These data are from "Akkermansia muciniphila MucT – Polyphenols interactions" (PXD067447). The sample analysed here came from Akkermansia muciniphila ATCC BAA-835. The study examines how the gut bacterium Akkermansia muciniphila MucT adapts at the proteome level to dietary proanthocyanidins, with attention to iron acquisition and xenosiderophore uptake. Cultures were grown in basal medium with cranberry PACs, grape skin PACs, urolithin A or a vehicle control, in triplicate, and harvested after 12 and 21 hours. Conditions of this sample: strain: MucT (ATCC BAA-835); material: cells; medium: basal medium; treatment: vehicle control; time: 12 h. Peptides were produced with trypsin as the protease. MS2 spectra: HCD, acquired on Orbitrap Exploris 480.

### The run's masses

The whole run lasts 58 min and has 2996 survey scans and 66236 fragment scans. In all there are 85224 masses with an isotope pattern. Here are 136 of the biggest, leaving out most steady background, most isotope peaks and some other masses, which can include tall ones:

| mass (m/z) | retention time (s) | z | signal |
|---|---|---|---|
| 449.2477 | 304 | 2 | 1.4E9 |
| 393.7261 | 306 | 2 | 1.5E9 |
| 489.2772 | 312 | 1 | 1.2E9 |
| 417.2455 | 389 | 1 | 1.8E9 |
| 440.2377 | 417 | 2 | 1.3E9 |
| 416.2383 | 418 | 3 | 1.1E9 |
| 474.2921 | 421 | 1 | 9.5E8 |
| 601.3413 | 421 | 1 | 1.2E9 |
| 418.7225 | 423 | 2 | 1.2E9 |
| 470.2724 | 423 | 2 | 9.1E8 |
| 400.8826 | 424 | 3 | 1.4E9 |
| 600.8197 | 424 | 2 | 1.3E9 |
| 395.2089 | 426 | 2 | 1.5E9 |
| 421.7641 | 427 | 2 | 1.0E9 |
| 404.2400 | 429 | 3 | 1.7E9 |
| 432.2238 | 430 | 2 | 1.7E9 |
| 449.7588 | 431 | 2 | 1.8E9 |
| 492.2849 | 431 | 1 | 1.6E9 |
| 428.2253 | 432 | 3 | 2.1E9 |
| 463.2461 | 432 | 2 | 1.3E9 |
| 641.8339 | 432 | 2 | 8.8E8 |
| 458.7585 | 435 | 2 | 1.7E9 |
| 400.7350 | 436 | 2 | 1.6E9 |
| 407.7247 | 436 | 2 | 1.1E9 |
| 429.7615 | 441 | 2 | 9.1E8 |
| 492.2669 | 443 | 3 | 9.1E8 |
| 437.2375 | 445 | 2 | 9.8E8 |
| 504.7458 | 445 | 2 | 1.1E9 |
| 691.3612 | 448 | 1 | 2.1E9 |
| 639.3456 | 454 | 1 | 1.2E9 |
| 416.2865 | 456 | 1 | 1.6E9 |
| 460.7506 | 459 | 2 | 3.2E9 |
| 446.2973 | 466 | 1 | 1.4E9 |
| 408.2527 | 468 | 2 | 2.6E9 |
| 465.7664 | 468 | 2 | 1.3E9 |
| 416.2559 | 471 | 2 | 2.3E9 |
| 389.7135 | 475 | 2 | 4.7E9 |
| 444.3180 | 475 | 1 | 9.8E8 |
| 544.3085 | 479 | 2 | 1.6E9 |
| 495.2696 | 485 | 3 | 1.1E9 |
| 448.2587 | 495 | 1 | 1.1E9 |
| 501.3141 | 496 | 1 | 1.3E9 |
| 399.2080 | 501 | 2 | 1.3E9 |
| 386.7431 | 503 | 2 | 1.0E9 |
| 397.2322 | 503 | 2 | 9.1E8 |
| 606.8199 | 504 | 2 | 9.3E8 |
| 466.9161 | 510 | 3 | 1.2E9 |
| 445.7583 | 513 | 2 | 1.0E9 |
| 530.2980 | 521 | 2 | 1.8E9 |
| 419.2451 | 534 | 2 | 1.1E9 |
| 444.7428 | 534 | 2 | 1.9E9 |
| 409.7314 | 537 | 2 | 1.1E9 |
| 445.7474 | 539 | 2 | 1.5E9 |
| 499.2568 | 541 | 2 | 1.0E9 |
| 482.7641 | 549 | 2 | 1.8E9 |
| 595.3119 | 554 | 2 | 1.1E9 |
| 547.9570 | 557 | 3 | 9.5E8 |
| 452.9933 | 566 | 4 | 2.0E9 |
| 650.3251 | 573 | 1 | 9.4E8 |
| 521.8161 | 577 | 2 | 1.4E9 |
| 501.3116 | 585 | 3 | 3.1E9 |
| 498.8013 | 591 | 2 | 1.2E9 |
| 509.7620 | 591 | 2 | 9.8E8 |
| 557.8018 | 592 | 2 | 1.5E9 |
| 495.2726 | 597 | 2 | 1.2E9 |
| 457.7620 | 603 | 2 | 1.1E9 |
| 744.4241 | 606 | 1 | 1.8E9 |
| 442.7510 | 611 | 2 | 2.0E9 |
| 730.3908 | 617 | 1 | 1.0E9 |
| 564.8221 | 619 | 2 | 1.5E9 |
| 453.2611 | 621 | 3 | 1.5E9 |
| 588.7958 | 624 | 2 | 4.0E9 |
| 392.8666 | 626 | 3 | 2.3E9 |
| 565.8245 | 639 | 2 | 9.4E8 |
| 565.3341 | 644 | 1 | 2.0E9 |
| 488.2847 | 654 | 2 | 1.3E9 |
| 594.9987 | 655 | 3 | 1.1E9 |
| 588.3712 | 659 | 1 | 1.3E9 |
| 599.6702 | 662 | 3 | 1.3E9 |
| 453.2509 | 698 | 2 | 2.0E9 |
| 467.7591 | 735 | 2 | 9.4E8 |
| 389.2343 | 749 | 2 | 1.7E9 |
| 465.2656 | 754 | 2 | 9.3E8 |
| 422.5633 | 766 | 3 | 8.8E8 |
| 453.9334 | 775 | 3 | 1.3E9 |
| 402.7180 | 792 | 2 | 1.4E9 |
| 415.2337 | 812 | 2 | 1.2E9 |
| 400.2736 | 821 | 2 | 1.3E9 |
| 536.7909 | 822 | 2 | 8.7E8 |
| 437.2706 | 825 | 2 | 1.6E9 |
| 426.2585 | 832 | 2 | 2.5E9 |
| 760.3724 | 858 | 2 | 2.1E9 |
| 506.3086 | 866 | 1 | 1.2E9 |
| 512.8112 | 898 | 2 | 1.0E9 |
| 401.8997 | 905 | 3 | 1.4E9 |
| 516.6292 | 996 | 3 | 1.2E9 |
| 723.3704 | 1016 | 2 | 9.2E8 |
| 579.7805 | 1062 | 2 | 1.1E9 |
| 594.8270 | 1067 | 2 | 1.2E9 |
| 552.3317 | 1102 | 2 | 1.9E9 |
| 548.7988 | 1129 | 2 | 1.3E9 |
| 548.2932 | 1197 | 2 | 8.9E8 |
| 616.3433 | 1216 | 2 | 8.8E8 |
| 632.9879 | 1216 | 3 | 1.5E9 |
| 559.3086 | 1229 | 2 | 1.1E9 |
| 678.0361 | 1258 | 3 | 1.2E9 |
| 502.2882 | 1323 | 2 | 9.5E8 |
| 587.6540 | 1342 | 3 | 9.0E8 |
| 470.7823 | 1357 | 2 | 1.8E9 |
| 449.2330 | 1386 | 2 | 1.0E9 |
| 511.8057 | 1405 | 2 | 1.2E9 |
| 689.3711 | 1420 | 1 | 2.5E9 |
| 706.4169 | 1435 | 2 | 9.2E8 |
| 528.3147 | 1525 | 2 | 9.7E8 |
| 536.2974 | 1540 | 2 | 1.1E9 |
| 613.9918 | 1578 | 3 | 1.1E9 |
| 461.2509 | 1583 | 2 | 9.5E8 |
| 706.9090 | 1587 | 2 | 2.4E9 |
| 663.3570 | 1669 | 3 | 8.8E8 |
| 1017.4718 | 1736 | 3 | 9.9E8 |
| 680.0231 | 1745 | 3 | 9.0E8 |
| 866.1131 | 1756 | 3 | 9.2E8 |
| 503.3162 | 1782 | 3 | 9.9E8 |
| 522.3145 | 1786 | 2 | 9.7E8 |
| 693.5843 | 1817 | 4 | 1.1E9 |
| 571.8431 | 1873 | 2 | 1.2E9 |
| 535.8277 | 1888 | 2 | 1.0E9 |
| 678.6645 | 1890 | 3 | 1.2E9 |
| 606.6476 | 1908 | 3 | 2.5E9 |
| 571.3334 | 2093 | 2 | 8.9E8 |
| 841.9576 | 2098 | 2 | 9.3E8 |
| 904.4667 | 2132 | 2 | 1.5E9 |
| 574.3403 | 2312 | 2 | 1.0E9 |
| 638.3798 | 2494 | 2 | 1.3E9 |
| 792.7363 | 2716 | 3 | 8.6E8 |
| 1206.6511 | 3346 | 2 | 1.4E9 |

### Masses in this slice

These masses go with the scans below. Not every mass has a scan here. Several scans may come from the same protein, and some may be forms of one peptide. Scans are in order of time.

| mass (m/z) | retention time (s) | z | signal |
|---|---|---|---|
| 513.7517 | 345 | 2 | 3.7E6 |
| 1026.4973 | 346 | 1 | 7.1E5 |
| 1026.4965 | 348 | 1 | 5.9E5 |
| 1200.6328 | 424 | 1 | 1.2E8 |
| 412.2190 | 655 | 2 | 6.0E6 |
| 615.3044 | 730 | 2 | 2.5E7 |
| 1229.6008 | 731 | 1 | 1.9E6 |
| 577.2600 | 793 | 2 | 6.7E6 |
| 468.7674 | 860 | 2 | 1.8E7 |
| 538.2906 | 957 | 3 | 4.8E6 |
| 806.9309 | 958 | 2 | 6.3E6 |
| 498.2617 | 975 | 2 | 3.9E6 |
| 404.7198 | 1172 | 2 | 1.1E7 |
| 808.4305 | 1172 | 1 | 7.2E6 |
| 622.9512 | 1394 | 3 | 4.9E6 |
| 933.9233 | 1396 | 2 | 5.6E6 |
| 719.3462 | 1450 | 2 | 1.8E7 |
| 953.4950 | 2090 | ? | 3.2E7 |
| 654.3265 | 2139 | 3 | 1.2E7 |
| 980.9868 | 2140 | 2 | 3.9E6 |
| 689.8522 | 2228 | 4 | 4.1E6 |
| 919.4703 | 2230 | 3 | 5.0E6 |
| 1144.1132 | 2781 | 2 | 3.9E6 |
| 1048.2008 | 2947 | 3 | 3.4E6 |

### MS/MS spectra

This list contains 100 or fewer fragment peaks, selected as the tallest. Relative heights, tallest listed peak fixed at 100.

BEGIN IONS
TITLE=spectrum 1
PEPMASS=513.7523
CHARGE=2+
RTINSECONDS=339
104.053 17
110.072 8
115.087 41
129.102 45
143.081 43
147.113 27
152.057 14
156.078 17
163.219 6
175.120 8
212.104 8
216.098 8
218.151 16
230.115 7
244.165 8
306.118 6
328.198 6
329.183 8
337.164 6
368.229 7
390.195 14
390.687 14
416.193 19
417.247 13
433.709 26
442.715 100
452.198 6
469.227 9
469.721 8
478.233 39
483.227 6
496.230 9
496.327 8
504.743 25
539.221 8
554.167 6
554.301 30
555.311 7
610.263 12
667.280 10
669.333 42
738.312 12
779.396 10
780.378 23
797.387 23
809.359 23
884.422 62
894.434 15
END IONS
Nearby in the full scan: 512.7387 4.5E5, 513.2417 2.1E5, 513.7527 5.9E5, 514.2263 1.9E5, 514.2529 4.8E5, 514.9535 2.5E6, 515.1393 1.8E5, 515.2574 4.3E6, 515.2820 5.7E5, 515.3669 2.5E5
Fragment annotation: 147.11 = y1 | 218.15 = y2 | 417.25 = y4 | 554.30 = y5 | 669.33 = y6 | 797.39 = y7 | 884.42 = y8 | 442.72 = y8++ | 478.23 = y9++ | 143.08 = b2 | 230.12 = b3 | 610.26 = b6 | 809.36 = b8 | 129.10 = y1-H2O | 328.20 = y3-H2O | 329.18 = y3-NH3 | 390.20 = y7-H2O++ | 390.69 = y7-NH3++ | 433.71 = y8-H2O++ | 469.23 = y9-H2O++ | 469.72 = y9-NH3++ | 212.10 = b3-H2O | 115.09 = a2 | 504.74 = parent-H2O++ | 216.10 = internal-SQ | 337.16 = internal-HAQ | 110.07 = imm. H
Rank 1: AASQDHAQAK (0.99)
Protein: Sel1 domain protein repeat-containing protein (Amuc_1404, B2UKV4)

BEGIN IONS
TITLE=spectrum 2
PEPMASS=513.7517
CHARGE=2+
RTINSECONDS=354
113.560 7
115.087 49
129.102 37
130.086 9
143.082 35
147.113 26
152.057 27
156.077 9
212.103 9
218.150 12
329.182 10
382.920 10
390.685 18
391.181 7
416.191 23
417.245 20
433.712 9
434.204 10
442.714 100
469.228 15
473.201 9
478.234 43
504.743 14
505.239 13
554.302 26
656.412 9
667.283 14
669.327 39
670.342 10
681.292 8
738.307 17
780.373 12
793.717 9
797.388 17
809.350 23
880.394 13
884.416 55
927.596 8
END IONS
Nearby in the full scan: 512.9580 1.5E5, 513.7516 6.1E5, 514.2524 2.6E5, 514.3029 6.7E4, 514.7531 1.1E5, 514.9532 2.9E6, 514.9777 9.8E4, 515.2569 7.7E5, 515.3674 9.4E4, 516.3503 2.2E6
Same precursor as scan 1 and at about the same time. The peaks in common include that scan's y2, y4, y5, y6, y7, y8, y8++ and y9++.
Fragment annotation: 147.11 = y1 | 218.15 = y2 | 417.25 = y4 | 554.30 = y5 | 669.33 = y6 | 797.39 = y7 | 884.42 = y8 | 442.71 = y8++ | 478.23 = y9++ | 143.08 = b2 | 473.20 = b5 | 681.29 = b7 | 809.35 = b8 | 880.39 = b9 | 129.10 = y1-H2O | 130.09 = y1-NH3 | 329.18 = y3-NH3 | 780.37 = y7-NH3 | 390.69 = y7-NH3++ | 433.71 = y8-H2O++ | 434.20 = y8-NH3++ | 469.23 = y9-H2O++ | 212.10 = b3-H2O | 115.09 = a2 | 504.74 = parent-H2O++ | 505.24 = parent-NH3++
Rank 1: AASQDHAQAK (0.99)
Protein: Sel1 domain protein repeat-containing protein (Amuc_1404, B2UKV4)

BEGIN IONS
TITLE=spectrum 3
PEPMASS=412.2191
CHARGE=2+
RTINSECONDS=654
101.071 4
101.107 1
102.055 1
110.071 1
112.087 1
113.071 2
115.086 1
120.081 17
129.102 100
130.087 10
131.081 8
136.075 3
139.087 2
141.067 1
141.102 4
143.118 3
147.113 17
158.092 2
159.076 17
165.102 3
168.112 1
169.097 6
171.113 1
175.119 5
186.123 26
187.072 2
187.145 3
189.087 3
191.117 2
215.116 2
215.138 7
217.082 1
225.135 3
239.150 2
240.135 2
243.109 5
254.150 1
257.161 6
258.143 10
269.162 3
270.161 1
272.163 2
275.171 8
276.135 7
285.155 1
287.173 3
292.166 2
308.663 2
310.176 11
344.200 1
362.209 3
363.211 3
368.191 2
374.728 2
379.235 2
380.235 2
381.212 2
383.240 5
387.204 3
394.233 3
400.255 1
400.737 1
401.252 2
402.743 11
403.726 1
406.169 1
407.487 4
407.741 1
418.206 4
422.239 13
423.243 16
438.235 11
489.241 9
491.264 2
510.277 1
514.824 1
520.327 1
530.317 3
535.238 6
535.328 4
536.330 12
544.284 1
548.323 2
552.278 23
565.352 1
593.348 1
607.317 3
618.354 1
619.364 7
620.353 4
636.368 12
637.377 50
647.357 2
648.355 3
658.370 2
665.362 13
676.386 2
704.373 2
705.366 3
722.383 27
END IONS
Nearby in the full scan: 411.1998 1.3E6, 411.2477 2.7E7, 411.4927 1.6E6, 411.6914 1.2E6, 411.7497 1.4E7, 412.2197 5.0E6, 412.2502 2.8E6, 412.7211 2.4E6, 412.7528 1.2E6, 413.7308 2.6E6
Fragment annotation: 147.11 = y1 | 310.18 = y2 | 381.21 = y3 | 438.24 = y4 | 552.28 = y5 | 665.36 = y6 | 722.38 = y7 | 159.08 = b2 | 272.16 = b3 | 129.10 = y1-H2O | 130.09 = y1-NH3 | 292.17 = y2-H2O | 141.07 = b2-H2O | 254.15 = b3-H2O | 368.19 = b4-H2O | 131.08 = a2 | 243.11 = internal-NGA | 285.16 = internal-GLN | 406.17 = internal-NGAY | 101.11 = imm. K | 136.08 = imm. Y
Rank 1: TGLNGAYK (0.99)
Protein: Sel1 domain protein repeat-containing protein (Amuc_1404, B2UKV4)
Likely co-fragmented peptide: GKTLFQK, 2+, precursor 411.25. Ions: 186.12 = b2 | 275.17 = y2 | 287.17 = b3 | 400.26 = b4 | 422.24 = y3 | 535.33 = y4 | 636.37 = y5

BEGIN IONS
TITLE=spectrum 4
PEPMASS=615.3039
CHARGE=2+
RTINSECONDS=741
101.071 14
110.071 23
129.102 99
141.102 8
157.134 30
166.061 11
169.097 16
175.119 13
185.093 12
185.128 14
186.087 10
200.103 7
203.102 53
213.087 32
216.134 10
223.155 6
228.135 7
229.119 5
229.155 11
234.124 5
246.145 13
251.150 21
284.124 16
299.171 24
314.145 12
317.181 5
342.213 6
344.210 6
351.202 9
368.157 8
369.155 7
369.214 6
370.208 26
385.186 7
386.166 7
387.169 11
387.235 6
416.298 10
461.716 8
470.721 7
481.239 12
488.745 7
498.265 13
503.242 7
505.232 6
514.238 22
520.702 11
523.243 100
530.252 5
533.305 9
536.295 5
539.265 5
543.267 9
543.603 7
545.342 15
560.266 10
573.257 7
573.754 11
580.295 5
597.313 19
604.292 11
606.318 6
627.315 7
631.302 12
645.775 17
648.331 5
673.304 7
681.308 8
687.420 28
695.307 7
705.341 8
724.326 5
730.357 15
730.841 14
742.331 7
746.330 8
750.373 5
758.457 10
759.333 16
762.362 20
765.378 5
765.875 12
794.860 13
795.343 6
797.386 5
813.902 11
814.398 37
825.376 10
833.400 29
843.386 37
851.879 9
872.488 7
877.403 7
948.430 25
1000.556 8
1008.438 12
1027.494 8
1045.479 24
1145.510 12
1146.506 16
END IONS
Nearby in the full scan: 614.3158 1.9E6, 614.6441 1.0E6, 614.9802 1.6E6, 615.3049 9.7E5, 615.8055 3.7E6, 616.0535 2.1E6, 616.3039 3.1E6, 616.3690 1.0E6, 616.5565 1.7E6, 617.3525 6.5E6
Fragment annotation: 203.10 = y2 | 604.29 = y6 | 705.34 = y7 | 762.36 = y8 | 833.40 = y9 | 948.43 = y10 | 1045.48 = y11 | 523.24 = y11++ | 185.13 = b2 | 185.09 = y2-H2O | 514.24 = y11-H2O++ | 157.13 = a2 | 284.12 = internal-PDA
Rank 1: ALPDAGTGKDTPS (0.99)
Protein: Sel1 domain protein repeat-containing protein (Amuc_1404, B2UKV4)

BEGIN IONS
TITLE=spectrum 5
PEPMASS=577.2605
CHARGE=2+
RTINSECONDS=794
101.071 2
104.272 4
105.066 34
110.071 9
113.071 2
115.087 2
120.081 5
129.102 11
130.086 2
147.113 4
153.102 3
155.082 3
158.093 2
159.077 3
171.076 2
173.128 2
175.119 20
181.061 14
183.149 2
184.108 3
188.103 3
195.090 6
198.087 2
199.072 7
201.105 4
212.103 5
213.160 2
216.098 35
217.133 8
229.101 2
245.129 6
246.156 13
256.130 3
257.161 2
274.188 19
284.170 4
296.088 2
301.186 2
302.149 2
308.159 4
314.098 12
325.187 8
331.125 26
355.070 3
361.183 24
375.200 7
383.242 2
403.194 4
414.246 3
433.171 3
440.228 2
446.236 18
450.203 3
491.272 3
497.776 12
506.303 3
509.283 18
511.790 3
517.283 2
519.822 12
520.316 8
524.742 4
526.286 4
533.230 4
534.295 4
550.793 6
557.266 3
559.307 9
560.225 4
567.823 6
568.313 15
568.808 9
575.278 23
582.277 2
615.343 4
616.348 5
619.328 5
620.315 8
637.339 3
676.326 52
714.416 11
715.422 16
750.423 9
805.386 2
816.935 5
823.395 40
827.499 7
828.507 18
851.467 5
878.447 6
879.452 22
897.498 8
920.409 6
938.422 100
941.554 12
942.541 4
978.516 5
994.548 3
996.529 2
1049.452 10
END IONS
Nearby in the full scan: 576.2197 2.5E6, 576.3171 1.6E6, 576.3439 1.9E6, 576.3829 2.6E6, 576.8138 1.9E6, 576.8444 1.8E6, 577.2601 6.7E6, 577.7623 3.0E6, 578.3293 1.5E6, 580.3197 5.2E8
Fragment annotation: 175.12 = y1 | 246.16 = y2 | 375.20 = y3 | 446.24 = y4 | 575.28 = y5 | 676.33 = y6 | 823.40 = y7 | 938.42 = y8 | 216.10 = b2 | 331.13 = b3 | 158.09 = y1-NH3 | 557.27 = y5-H2O | 805.39 = y7-H2O | 403.19 = y7-H2O++ | 920.41 = y8-H2O | 1049.45 = y9-NH3 | 524.74 = y9-H2O++ | 198.09 = b2-H2O | 199.07 = b2-NH3 | 314.10 = b3-NH3 | 188.10 = a2 | 101.07 = imm. Q | 120.08 = imm. F
Rank 1: SQDFTEAEAR (0.99)
Protein: Sel1 domain protein repeat-containing protein (Amuc_1404, B2UKV4)
Likely co-fragmented peptide: NPLIVEGKGPK, 2+, precursor 576.34. Ions: 147.11 = y1 | 212.10 = b2 | 301.19 = y3 | 325.19 = b3 | 615.34 = y6 | 714.42 = y7 | 827.50 = y8

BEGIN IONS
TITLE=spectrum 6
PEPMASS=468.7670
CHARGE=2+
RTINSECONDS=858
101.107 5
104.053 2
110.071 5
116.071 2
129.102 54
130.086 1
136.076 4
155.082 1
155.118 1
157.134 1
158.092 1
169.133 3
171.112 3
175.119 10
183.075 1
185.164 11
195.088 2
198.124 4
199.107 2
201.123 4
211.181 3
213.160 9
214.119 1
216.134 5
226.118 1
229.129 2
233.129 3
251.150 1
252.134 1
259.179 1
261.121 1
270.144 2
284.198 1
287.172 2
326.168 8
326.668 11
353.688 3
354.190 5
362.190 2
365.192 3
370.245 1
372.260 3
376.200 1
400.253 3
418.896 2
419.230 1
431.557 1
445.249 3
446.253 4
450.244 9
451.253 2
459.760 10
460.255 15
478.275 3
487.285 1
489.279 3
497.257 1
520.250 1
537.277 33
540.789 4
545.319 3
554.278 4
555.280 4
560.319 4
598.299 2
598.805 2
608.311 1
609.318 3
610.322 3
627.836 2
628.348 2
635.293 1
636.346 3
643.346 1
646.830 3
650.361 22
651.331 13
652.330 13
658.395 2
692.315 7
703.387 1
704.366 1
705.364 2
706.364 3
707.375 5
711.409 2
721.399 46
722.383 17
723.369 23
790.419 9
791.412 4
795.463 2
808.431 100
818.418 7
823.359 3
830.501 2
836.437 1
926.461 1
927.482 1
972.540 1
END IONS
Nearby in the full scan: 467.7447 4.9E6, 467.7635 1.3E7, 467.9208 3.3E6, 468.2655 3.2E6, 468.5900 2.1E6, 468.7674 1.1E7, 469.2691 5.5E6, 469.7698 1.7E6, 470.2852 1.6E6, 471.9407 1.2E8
Fragment annotation: 175.12 = y1 | 450.24 = y4 | 537.28 = y5 | 650.36 = y6 | 721.40 = y7 | 808.43 = y8 | 216.13 = b2 | 287.17 = b3 | 400.25 = b4 | 487.29 = b5 | 158.09 = y1-NH3 | 229.13 = y2-NH3 | 376.20 = y3-NH3 | 520.25 = y5-NH3 | 703.39 = y7-H2O | 704.37 = y7-NH3 | 790.42 = y8-H2O | 791.41 = y8-NH3 | 198.12 = b2-H2O | 199.11 = b2-NH3 | 270.14 = b3-NH3 | 101.11 = a1 | 259.18 = a3 | 372.26 = a4 | 459.76 = parent-H2O++ | 460.26 = parent-NH3++ | 201.12 = internal-LS
Rank 1: KSALSGFAR (0.99)
Protein: Sel1 domain protein repeat-containing protein (Amuc_1404, B2UKV4)
Likely co-fragmented peptide: EVPYGVNR, 2+, precursor 467.24. Ions: 326.17 = b3 | 445.25 = y4 | 608.31 = y5 | 705.36 = y6

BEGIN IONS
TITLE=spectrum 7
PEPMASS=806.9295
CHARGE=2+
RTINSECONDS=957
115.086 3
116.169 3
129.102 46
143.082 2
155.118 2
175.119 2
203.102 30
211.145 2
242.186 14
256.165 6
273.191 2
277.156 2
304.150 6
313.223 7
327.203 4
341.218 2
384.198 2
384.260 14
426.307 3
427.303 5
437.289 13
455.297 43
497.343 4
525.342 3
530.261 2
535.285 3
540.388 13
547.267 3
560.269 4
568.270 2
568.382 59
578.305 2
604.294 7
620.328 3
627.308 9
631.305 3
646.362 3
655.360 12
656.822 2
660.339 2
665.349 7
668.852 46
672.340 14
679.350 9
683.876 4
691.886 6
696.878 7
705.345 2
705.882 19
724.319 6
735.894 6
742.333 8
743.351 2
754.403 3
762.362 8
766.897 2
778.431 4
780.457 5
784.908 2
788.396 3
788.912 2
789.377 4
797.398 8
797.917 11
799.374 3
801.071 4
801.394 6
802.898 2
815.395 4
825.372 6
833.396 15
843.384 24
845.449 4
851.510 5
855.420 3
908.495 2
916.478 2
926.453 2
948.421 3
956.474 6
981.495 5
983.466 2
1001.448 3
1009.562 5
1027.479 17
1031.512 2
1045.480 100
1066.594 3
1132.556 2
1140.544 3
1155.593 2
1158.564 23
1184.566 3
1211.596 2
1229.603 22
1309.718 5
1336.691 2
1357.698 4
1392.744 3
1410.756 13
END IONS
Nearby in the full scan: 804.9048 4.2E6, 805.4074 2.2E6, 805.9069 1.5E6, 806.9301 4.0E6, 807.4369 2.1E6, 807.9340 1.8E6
Against scan 4, this peptide measures about 383.25 Da heavier. Shared peaks include scan 4's y2, y6, y7, y8, y9, y10 and y11. Shifted by that mass: that scan's b2 to 568.38 (b6 here).
Fragment annotation: 203.10 = y2 | 304.15 = y3 | 547.27 = y5 | 604.29 = y6 | 705.35 = y7 | 762.36 = y8 | 833.40 = y9 | 948.42 = y10 | 1045.48 = y11 | 1158.56 = y12 | 1229.60 = y13 | 1357.70 = y14 | 679.35 = y14++ | 735.89 = y15++ | 143.08 = b2 | 256.17 = b3 | 384.26 = b4 | 455.30 = b5 | 568.38 = b6 | 780.46 = b8 | 1009.56 = b11 | 1066.59 = b12 | 1309.72 = b14 | 655.36 = b14++ | 1410.76 = b15 | 705.88 = b15++ | 754.40 = b16++ | 815.40 = y9-H2O | 1027.48 = y11-H2O | 1140.54 = y12-H2O | 1211.60 = y13-H2O | 437.29 = b5-H2O | 1392.74 = b15-H2O | 696.88 = b15-H2O++ | 115.09 = a2 | 427.30 = a5 | 540.39 = a6 | 797.92 = parent-H2O++ | 211.15 = internal-LP | 242.19 = internal-LK | 313.22 = internal-ALK | 426.31 = internal-LKAL
Rank 1: AALKALPDAGTGKDTPS (0.99)
Protein: Sel1 domain protein repeat-containing protein (Amuc_1404, B2UKV4)

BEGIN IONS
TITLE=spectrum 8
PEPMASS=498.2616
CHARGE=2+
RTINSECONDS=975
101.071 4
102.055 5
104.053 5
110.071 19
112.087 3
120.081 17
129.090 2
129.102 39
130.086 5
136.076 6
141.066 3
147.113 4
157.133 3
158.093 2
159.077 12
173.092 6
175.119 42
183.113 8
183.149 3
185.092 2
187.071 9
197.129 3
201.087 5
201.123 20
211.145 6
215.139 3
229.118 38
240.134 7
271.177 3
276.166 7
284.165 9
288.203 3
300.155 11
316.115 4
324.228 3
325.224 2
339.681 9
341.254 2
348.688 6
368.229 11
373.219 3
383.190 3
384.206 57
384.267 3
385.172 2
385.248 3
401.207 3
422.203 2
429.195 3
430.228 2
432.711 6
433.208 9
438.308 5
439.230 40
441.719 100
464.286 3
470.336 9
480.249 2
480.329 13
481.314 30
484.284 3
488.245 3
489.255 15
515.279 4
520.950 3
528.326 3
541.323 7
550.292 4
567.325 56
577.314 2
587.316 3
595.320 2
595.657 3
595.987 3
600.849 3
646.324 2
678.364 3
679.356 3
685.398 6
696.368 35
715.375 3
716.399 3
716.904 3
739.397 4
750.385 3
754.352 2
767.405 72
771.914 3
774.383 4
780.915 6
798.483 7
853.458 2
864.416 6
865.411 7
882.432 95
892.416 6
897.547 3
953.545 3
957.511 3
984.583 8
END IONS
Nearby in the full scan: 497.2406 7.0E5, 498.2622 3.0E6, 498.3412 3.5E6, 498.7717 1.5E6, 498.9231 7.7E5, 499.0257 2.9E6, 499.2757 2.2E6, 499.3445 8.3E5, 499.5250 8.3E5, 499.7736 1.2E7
Fragment annotation: 147.11 = y1 | 567.33 = y4 | 284.17 = y4++ | 696.37 = y5 | 348.69 = y5++ | 767.41 = y6 | 384.21 = y6++ | 882.43 = y7 | 441.72 = y7++ | 229.12 = b2 | 300.16 = b3 | 429.20 = b4 | 129.10 = y1-H2O | 130.09 = y1-NH3 | 678.36 = y5-H2O | 339.68 = y5-H2O++ | 750.39 = y6-NH3 | 864.42 = y7-H2O | 865.41 = y7-NH3 | 432.71 = y7-H2O++ | 433.21 = y7-NH3++ | 201.12 = a2 | 489.26 = parent-H2O++ | 159.08 = internal-DA-CO | 173.09 = internal-AE-CO | 187.07 = internal-DA | 201.09 = internal-AE | 316.12 = internal-DAE | 102.06 = imm. E | 112.09 = imm. R-NH3 | 136.08 = imm. Y
Rank 1: LDAEYTRK (0.30)
Likely co-fragmented peptide: KGTDIMQHPSVIVRPGEK, 4+, precursor 498.78. Ions: 430.23 = y4 | 515.28 = b5 | 646.32 = b6 | 685.40 = y6 | 774.38 = b7 | 798.48 = y7 | 897.55 = y8 | 984.58 = y9

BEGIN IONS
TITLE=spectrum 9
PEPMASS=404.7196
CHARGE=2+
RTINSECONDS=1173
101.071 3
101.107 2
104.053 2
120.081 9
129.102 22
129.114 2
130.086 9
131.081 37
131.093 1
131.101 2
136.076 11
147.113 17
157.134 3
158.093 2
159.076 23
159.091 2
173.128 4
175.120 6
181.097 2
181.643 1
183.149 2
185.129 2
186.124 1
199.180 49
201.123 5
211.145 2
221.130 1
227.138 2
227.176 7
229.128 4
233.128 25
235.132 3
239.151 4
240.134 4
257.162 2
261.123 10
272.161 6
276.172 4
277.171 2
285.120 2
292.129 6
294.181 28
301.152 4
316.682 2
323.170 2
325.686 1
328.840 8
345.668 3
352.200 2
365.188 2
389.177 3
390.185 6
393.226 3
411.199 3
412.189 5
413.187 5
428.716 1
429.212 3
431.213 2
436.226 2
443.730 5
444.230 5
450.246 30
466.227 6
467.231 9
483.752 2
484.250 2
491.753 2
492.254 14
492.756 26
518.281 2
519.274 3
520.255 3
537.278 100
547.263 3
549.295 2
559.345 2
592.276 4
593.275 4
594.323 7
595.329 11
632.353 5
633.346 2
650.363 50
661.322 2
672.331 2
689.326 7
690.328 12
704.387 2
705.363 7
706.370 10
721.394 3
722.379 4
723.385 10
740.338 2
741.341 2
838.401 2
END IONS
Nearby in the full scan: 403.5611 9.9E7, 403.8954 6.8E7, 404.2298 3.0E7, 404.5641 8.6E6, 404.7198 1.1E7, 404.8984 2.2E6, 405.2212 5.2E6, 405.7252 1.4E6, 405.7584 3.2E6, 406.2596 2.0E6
Compared with scan 6, the neutral mass is about 128.09 Da lighter. Recurring here: scan 6's y1, y4, y5, y6 and y7. Moved by the same mass: that scan's b3 to 159.08 (b2 here), b4 to 272.16 (b3 here).
Fragment annotation: 175.12 = y1 | 393.23 = y3 | 450.25 = y4 | 537.28 = y5 | 650.36 = y6 | 325.69 = y6++ | 721.39 = y7 | 159.08 = b2 | 272.16 = b3 | 158.09 = y1-NH3 | 229.13 = y2-NH3 | 519.27 = y5-H2O | 520.26 = y5-NH3 | 632.35 = y6-H2O | 316.68 = y6-H2O++ | 352.20 = y7-H2O++ | 131.08 = a2 | 292.13 = internal-SGF | 120.08 = imm. F | 129.11 = imm. R
Rank 1: SALSGFAR (0.99)
Protein: Sel1 domain protein repeat-containing protein (Amuc_1404, B2UKV4)

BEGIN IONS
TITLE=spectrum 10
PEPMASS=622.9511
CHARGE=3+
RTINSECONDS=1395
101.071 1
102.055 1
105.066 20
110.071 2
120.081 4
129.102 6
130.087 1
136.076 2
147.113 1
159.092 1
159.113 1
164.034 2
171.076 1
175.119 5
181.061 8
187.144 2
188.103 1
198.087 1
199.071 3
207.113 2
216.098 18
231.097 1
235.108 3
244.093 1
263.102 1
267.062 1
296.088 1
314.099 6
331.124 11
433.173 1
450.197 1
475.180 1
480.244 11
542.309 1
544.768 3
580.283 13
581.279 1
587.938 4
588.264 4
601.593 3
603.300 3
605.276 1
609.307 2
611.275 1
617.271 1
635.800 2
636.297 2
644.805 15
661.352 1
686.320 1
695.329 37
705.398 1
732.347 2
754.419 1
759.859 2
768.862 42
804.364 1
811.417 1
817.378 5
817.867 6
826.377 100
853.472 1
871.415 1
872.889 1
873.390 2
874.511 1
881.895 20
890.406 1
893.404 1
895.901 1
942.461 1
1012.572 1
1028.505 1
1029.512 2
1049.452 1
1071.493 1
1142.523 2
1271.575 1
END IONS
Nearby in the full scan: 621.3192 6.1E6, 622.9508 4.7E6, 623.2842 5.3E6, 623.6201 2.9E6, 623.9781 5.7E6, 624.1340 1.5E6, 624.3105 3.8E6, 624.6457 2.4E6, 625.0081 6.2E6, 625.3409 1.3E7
Compared with scan 5, the neutral mass is about 713.33 Da heavier. Recurring here: scan 5's b2, b3 and y1.
Fragment annotation: 175.12 = y1 | 603.30 = y4 | 732.35 = y5 | 480.24 = y7++ | 544.77 = y8++ | 580.28 = y9++ | 644.81 = y10++ | 695.33 = y11++ | 768.86 = y12++ | 826.38 = y13++ | 890.41 = y14++ | 216.10 = b2 | 331.12 = b3 | 871.42 = y6-NH3 | 942.46 = y7-NH3 | 1071.49 = y8-NH3 | 1271.58 = y10-NH3 | 635.80 = y10-H2O++ | 636.30 = y10-NH3++ | 686.32 = y11-H2O++ | 759.86 = y12-H2O++ | 817.38 = y13-H2O++ | 817.87 = y13-NH3++ | 881.90 = y14-NH3++ | 198.09 = b2-H2O | 199.07 = b2-NH3 | 314.10 = b3-NH3 | 188.10 = a2 | 617.27 = parent-NH3+++ | 231.10 = internal-TE | 235.11 = internal-DF-CO | 244.09 = internal-QD | 263.10 = internal-DF | 101.07 = imm. Q | 102.06 = imm. E | 120.08 = imm. F | 159.09 = imm. W
Rank 1: SQDFTEAEAREWQNR (0.99)
Protein: Sel1 domain protein repeat-containing protein (Amuc_1404, B2UKV4)

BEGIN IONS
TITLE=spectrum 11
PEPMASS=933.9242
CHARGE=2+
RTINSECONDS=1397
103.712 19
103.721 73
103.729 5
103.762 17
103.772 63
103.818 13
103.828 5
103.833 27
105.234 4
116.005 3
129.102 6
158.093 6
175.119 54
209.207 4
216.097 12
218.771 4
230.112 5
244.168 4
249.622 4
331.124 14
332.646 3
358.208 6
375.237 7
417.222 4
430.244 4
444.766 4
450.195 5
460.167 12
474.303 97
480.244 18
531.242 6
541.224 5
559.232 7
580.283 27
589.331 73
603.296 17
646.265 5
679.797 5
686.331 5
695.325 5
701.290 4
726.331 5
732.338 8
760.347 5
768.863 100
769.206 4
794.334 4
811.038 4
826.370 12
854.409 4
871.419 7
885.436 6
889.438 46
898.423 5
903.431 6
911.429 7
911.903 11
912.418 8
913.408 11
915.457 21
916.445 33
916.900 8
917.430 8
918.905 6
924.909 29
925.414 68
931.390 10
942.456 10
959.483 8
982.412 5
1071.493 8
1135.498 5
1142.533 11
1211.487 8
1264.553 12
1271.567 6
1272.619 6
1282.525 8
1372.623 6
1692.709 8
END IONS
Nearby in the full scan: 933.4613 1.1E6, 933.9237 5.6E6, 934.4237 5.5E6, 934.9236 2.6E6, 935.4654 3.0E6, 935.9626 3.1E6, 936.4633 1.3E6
The same neutral mass as scan 10, at another charge and at about the same time. The peaks in common include scan 10's y1, y4, y5, y7++, y9++, y11++, y12++ and y13++.
Fragment annotation: 175.12 = y1 | 417.22 = y3 | 603.30 = y4 | 732.34 = y5 | 959.48 = y7 | 480.24 = y7++ | 580.28 = y9++ | 695.33 = y11++ | 768.86 = y12++ | 826.37 = y13++ | 216.10 = b2 | 331.12 = b3 | 1135.50 = b10 | 1264.55 = b11 | 1692.71 = b14 | 158.09 = y1-NH3 | 871.42 = y6-NH3 | 942.46 = y7-NH3 | 1071.49 = y8-NH3 | 1142.53 = y9-NH3 | 1271.57 = y10-NH3 | 1372.62 = y11-NH3 | 686.33 = y11-H2O++ | 760.35 = y12-NH3++ | 924.91 = parent-H2O++ | 925.41 = parent-NH3++
Rank 1: SQDFTEAEAREWQNR (0.99)
Protein: Sel1 domain protein repeat-containing protein (Amuc_1404, B2UKV4)

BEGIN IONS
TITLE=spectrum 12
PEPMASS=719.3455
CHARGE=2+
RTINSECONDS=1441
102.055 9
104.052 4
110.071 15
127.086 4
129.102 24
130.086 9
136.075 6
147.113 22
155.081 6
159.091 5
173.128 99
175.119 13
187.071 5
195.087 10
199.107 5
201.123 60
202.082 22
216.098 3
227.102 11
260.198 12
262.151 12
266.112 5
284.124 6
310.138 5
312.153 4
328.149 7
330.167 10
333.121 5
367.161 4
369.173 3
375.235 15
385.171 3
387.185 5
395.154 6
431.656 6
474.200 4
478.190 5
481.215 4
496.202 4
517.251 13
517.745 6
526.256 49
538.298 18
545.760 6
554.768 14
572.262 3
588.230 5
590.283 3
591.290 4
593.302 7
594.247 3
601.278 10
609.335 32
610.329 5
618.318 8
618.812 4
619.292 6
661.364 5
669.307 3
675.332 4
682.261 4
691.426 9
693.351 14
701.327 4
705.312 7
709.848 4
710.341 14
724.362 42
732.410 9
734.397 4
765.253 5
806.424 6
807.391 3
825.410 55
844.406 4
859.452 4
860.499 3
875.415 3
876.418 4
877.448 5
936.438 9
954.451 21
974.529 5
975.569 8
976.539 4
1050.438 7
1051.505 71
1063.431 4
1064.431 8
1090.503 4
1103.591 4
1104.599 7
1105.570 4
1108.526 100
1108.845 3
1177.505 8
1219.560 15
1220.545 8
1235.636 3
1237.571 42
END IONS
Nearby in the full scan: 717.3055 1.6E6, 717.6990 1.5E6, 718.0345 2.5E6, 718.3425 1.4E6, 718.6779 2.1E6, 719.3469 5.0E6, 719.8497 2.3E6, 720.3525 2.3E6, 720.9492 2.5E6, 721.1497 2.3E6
Fragment annotation: 175.12 = y1 | 262.15 = y2 | 375.24 = y3 | 538.30 = y4 | 609.34 = y5 | 724.36 = y6 | 825.41 = y7 | 954.45 = y8 | 1051.51 = y9 | 526.26 = y9++ | 1108.53 = y10 | 554.77 = y10++ | 1237.57 = y11 | 619.29 = y11++ | 201.12 = b2 | 330.17 = b3 | 387.19 = b4 | 936.44 = y8-H2O | 517.25 = y9-H2O++ | 517.75 = y9-NH3++ | 545.76 = y10-H2O++ | 1219.56 = y11-H2O | 1220.55 = y11-NH3 | 312.15 = b3-H2O | 369.17 = b4-H2O | 173.13 = a2 | 710.34 = parent-H2O++ | 127.09 = internal-GP-CO | 155.08 = internal-GP | 187.07 = internal-EG | 199.11 = internal-PE-CO | 227.10 = internal-PE | 266.11 = internal-EGP-H2O | 284.12 = internal-EGP | 310.14 = internal-PET-H2O | 328.15 = internal-PET | 385.17 = internal-GPET | 102.06 = imm. E | 136.08 = imm. Y
Rank 1: SLEGPETDAYLSR (0.99)
Protein: Sel1 domain protein repeat-containing protein (Amuc_1404, B2UKV4)

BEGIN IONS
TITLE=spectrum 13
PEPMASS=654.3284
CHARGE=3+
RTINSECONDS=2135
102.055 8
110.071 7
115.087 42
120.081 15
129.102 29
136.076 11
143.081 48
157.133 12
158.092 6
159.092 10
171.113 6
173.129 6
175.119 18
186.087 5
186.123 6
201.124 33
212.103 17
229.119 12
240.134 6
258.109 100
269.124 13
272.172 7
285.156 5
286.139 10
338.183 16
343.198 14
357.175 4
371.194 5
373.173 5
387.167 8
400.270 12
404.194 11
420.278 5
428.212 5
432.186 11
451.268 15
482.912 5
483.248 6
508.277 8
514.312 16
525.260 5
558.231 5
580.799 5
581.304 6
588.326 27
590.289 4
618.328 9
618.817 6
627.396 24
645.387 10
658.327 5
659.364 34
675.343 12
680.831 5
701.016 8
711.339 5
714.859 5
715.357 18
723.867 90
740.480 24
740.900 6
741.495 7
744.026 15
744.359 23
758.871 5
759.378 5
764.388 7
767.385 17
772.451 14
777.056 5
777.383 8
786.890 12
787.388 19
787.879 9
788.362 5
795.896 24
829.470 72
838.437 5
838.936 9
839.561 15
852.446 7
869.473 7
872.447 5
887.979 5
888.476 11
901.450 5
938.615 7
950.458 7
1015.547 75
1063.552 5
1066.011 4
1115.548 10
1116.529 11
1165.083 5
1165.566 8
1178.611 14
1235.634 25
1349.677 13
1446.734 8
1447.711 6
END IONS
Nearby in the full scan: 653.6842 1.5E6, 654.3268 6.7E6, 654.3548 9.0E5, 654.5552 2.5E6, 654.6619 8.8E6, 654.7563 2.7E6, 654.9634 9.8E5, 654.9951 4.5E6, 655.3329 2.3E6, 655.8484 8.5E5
Fragment annotation: 175.12 = y1 | 338.18 = y2 | 451.27 = y3 | 588.33 = y4 | 659.36 = y5 | 772.45 = y6 | 829.47 = y7 | 1015.55 = y8 | 508.28 = y8++ | 1178.61 = y9 | 1235.63 = y10 | 1349.68 = y11 | 675.34 = y11++ | 1446.73 = y12 | 723.87 = y12++ | 767.39 = y13++ | 795.90 = y14++ | 852.45 = y15++ | 143.08 = b2 | 258.11 = b3 | 371.19 = b4 | 428.21 = b5 | 158.09 = y1-NH3 | 715.36 = y12-NH3++ | 758.87 = y13-NH3++ | 786.89 = y14-H2O++ | 787.39 = y14-NH3++ | 115.09 = a2 | 343.20 = a4 | 171.11 = internal-LG | 212.10 = internal-PN | 229.12 = internal-DL | 269.12 = internal-PNG | 286.14 = internal-DLG | 357.18 = internal-ADLG | 373.17 = internal-DLGS | 432.19 = internal-PNGY | 110.07 = imm. H | 136.08 = imm. Y | 159.09 = imm. W | 759.38 = y13-NH3++ 13C
Rank 1: AADLGSPNGYWGLAHLYR (0.99)
Protein: Sel1 domain protein repeat-containing protein (Amuc_1404, B2UKV4)
Likely co-fragmented peptide: VTEKDFVKVDGRHMTPMEEVVVLLNKPR, 5+, precursor 654.15. Ions: 201.12 = b2 | 272.17 = y2 | 400.27 = y3 | 514.31 = y4 | 627.40 = y5 | 740.48 = y6 | 938.62 = y8

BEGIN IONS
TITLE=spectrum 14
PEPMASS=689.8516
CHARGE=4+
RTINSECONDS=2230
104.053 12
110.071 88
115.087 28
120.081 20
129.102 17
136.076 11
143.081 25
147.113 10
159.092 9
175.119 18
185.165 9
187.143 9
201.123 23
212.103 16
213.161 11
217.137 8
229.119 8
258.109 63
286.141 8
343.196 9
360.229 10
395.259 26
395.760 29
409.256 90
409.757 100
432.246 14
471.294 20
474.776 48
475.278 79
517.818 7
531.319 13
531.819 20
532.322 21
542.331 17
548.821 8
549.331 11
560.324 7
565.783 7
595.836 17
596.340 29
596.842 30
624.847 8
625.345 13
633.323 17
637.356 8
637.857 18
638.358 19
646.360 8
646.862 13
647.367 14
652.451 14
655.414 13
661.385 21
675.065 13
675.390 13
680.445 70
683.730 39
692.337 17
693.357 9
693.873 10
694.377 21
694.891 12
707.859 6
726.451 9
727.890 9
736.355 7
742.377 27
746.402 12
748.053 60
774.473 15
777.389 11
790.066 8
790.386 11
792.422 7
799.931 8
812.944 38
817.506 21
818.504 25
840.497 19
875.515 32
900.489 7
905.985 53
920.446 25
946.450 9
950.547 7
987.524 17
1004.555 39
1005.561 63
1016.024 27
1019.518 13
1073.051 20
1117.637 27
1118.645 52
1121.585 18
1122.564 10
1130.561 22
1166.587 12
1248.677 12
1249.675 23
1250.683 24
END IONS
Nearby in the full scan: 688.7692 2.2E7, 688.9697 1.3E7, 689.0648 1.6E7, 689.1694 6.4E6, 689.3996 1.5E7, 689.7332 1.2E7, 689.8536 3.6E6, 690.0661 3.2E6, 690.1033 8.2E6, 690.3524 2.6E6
Compared with scan 13, the neutral mass is about 795.41 Da heavier. Recurring here: scan 13's b2 and b3. Shifted by that mass, divided by the ion's charge: that scan's y8++ to 905.99 (y16++ here), y11++ to 1073.05 (y19++ here), y12++ to 1121.59 (y20++ here).
Fragment annotation: 147.11 = y1 | 432.25 = y4 | 727.89 = y13++ | 812.94 = y15++ | 905.99 = y16++ | 987.52 = y17++ | 1016.02 = y18++ | 1073.05 = y19++ | 1121.59 = y20++ | 748.05 = y20+++ | 143.08 = b2 | 258.11 = b3 | 129.10 = y1-H2O | 1019.52 = b19-H2O++ | 115.09 = a2 | 286.14 = internal-DLG | 110.07 = imm. H | 136.08 = imm. Y | 159.09 = imm. W
Rank 1: AADLGSPNGYWGLAHLYRLGPDGVEK (0.90)
Protein: Sel1 domain protein repeat-containing protein (Amuc_1404, B2UKV4)
Likely co-fragmented peptide: TIRIPVHMIETINKLMR, 3+, precursor 689.07. Ions: 175.12 = y1 | 661.39 = y5 | 680.45 = b6 | 817.51 = b7 | 875.52 = y7 | 1004.56 = y8 | 1117.64 = y9 | 1248.68 = y10

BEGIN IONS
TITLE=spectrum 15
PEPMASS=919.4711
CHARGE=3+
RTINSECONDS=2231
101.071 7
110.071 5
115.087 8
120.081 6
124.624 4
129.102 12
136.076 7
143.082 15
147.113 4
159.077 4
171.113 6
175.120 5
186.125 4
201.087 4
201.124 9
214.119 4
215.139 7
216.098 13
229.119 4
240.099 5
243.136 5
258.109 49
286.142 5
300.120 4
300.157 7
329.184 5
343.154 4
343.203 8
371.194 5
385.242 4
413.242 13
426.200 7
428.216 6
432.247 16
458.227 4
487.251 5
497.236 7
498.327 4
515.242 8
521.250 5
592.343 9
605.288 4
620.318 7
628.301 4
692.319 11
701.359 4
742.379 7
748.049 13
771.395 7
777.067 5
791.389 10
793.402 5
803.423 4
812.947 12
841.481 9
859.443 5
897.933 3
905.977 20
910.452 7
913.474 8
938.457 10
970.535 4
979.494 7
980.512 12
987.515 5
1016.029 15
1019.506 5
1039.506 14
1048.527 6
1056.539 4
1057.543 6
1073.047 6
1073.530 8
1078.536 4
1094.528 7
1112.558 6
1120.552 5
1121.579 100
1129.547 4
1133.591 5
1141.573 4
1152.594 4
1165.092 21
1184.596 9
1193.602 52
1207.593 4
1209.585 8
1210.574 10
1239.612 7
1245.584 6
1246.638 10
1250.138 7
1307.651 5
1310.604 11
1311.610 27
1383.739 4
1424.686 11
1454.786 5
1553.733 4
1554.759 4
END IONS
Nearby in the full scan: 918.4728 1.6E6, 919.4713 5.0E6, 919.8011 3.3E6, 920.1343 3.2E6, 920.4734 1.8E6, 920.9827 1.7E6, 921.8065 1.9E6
The same neutral mass as scan 14, at another charge and at about the same time. The peaks in common include that scan's y1, y4, y15++, y16++, y17++, y18++, y19++ and y20++.
Fragment annotation: 147.11 = y1 | 432.25 = y4 | 970.54 = y9 | 1133.59 = y10 | 1383.74 = y12 | 1454.79 = y13 | 812.95 = y15++ | 905.98 = y16++ | 987.52 = y17++ | 1016.03 = y18++ | 1073.05 = y19++ | 1121.58 = y20++ | 1165.09 = y21++ | 1193.60 = y22++ | 1250.14 = y23++ | 1307.65 = y24++ | 143.08 = b2 | 258.11 = b3 | 371.19 = b4 | 428.22 = b5 | 515.24 = b6 | 129.10 = y1-H2O | 1112.56 = y20-H2O++ | 1184.60 = y22-H2O++ | 240.10 = b3-H2O | 497.24 = b6-H2O | 1019.51 = b19-H2O++ | 1048.53 = b20-NH3++ | 115.09 = a2 | 487.25 = a6 | 913.47 = parent-H2O+++ | 171.11 = internal-LG | 201.12 = internal-DL-CO | 229.12 = internal-DL | 286.14 = internal-DLG | 300.16 = internal-ADL | 110.07 = imm. H | 136.08 = imm. Y
Rank 1: AADLGSPNGYWGLAHLYRLGPDGVEK (0.90)
Protein: Sel1 domain protein repeat-containing protein (Amuc_1404, B2UKV4)

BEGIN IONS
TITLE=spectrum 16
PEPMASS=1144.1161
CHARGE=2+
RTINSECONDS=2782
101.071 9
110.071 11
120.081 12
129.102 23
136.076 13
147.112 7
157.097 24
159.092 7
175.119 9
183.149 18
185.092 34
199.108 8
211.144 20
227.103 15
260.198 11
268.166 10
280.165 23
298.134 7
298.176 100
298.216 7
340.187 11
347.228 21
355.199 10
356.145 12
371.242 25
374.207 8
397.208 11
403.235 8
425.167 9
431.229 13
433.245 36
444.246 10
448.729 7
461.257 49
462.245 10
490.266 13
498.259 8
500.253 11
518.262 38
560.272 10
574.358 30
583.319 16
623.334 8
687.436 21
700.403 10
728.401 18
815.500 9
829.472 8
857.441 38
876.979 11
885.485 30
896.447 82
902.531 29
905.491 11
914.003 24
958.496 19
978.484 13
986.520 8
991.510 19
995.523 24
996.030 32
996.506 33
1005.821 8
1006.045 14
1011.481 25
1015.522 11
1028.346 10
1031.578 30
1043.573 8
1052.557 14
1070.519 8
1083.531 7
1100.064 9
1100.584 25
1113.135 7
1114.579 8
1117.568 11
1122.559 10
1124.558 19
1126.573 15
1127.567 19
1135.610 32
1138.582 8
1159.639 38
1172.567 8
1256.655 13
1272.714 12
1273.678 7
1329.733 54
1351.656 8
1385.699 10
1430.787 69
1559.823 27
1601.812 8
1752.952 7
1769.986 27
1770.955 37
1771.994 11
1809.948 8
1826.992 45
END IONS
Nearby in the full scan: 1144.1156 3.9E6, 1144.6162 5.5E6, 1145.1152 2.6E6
Fragment annotation: 147.11 = y1 | 260.20 = y2 | 347.23 = y3 | 574.36 = y5 | 687.44 = y6 | 815.50 = y7 | 902.53 = y8 | 1031.58 = y9 | 1159.64 = y10 | 1272.71 = y11 | 1329.73 = y12 | 1430.79 = y13 | 1559.82 = y14 | 1769.99 = y16 | 885.49 = y16++ | 1826.99 = y17 | 914.00 = y17++ | 995.52 = y18++ | 1100.58 = y20++ | 185.09 = b2 | 298.18 = b3 | 518.26 = b5 | 728.40 = b7 | 857.44 = b8 | 958.50 = b9 | 1015.52 = b10 | 1256.66 = b12 | 1385.70 = b13 | 129.10 = y1-H2O | 444.25 = y4-NH3 | 1752.95 = y16-NH3 | 876.98 = y16-NH3++ | 905.49 = y17-NH3++ | 986.52 = y18-H2O++ | 1043.57 = y19-NH3++ | 280.17 = b3-H2O | 500.25 = b5-H2O | 1809.95 = b17-NH3 | 157.10 = a2 | 490.27 = a5 | 700.40 = a7 | 1135.61 = parent-NH3++ | 183.15 = internal-PL-CO | 211.14 = internal-PL | 268.17 = internal-GPL | 340.19 = internal-PLE | 374.21 = internal-PLY | 397.21 = internal-GPLE | 431.23 = internal-PLYG | 498.26 = internal-PLETG | 101.07 = imm. Q | 136.08 = imm. Y | 996.03 = y18++ 13C
Rank 1: SPLYGPLETGLQESQLLNSLK (0.99)
Protein: Sel1 domain protein repeat-containing protein (Amuc_1404, B2UKV4)

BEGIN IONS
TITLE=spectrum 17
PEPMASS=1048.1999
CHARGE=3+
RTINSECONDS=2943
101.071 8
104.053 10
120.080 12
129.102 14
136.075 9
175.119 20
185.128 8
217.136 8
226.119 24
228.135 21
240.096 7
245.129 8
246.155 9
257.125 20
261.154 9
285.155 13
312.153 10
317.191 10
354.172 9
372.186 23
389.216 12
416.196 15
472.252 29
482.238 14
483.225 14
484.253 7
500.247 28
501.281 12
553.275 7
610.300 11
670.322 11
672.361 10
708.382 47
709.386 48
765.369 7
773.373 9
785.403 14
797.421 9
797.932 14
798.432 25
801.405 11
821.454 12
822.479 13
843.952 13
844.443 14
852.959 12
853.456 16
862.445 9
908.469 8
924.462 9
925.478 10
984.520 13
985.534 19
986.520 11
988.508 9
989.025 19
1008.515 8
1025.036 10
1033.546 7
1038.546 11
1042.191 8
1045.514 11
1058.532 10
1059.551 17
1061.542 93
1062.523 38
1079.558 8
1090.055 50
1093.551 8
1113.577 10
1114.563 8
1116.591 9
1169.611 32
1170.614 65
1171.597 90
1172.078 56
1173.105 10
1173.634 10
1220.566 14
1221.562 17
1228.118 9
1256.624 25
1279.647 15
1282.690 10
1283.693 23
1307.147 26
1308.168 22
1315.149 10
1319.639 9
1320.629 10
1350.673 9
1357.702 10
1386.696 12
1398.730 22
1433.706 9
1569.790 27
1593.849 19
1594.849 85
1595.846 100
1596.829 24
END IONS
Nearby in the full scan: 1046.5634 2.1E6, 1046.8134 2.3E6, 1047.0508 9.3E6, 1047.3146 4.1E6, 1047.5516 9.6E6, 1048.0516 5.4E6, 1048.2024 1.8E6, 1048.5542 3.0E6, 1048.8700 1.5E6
Fragment annotation: 175.12 = y1 | 472.25 = y4 | 672.36 = y6 | 801.41 = y7 | 1058.53 = y9 | 1357.70 = y11 | 1569.79 = y13 | 785.40 = y13++ | 1061.54 = y18++ | 1090.06 = y19++ | 1171.60 = y20++ | 1228.12 = y21++ | 1256.62 = y22++ | 1307.15 = y23++ | 245.13 = b2 | 416.20 = b4 | 670.32 = b7-NH3 | 217.14 = a2 | 1042.19 = parent-NH3+++ | 285.16 = internal-LNG | 104.05 = imm. M | 136.08 = imm. Y
Rank 1: MLNGLTGIYGPPMNLPDWIEKESLPAER with an M+1 precursor (0.50) or MLNGLTGLYGPPMNLPDWIEKESLPAER with an M+1 precursor (0.50)
Leucine and isoleucine cannot be told apart here.
Protein: Sel1 domain protein repeat-containing protein (Amuc_1404, B2UKV4)

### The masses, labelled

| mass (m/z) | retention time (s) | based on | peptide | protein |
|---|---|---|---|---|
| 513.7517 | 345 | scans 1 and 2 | AASQDHAQAK | Sel1 domain protein repeat-containing protein (B2UKV4) |
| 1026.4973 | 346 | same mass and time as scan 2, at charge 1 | AASQDHAQAK | Sel1 domain protein repeat-containing protein (B2UKV4) |
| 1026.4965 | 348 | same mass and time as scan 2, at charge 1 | AASQDHAQAK | Sel1 domain protein repeat-containing protein (B2UKV4) |
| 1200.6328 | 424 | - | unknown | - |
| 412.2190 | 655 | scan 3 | TGLNGAYK | Sel1 domain protein repeat-containing protein (B2UKV4) |
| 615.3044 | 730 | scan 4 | ALPDAGTGKDTPS | Sel1 domain protein repeat-containing protein (B2UKV4) |
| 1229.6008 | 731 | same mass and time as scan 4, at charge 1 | ALPDAGTGKDTPS | Sel1 domain protein repeat-containing protein (B2UKV4) |
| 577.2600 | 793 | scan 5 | SQDFTEAEAR | Sel1 domain protein repeat-containing protein (B2UKV4) |
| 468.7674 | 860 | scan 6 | KSALSGFAR | Sel1 domain protein repeat-containing protein (B2UKV4) |
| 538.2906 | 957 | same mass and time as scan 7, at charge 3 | AALKALPDAGTGKDTPS | Sel1 domain protein repeat-containing protein (B2UKV4) |
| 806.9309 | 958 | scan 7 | AALKALPDAGTGKDTPS | Sel1 domain protein repeat-containing protein (B2UKV4) |
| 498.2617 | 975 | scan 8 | LDAEYTRK (only a guess) | - |
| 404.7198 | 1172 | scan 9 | SALSGFAR | Sel1 domain protein repeat-containing protein (B2UKV4) |
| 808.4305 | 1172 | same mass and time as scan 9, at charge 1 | SALSGFAR | Sel1 domain protein repeat-containing protein (B2UKV4) |
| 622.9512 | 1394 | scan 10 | SQDFTEAEAREWQNR | Sel1 domain protein repeat-containing protein (B2UKV4) |
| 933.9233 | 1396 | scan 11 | SQDFTEAEAREWQNR | Sel1 domain protein repeat-containing protein (B2UKV4) |
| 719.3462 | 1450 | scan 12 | SLEGPETDAYLSR | Sel1 domain protein repeat-containing protein (B2UKV4) |
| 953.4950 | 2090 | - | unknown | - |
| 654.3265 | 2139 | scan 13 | AADLGSPNGYWGLAHLYR | Sel1 domain protein repeat-containing protein (B2UKV4) |
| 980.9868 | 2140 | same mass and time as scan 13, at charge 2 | AADLGSPNGYWGLAHLYR | Sel1 domain protein repeat-containing protein (B2UKV4) |
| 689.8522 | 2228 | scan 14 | AADLGSPNGYWGLAHLYRLGPDGVEK | Sel1 domain protein repeat-containing protein (B2UKV4) |
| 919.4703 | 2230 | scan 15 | AADLGSPNGYWGLAHLYRLGPDGVEK | Sel1 domain protein repeat-containing protein (B2UKV4) |
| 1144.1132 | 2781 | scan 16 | SPLYGPLETGLQESQLLNSLK | Sel1 domain protein repeat-containing protein (B2UKV4) |
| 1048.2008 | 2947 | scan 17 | MLNGLTGIYGPPMNLPDWIEKESLPAER with an M+1 precursor (I or L uncertain) | Sel1 domain protein repeat-containing protein (B2UKV4) |

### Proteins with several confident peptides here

- Scans 1, 2, 3, 4, 5, 6, 7, 9, 10, 11, 12, 13, 14, 15, 16 and 17: 13 peptides of Sel1 domain protein repeat-containing protein (Amuc_1404, B2UKV4). These scans cover residues 22-42, 46-66, 115-142, 234-259, 270-278, 293-307 and 347-373 of its 373 residues.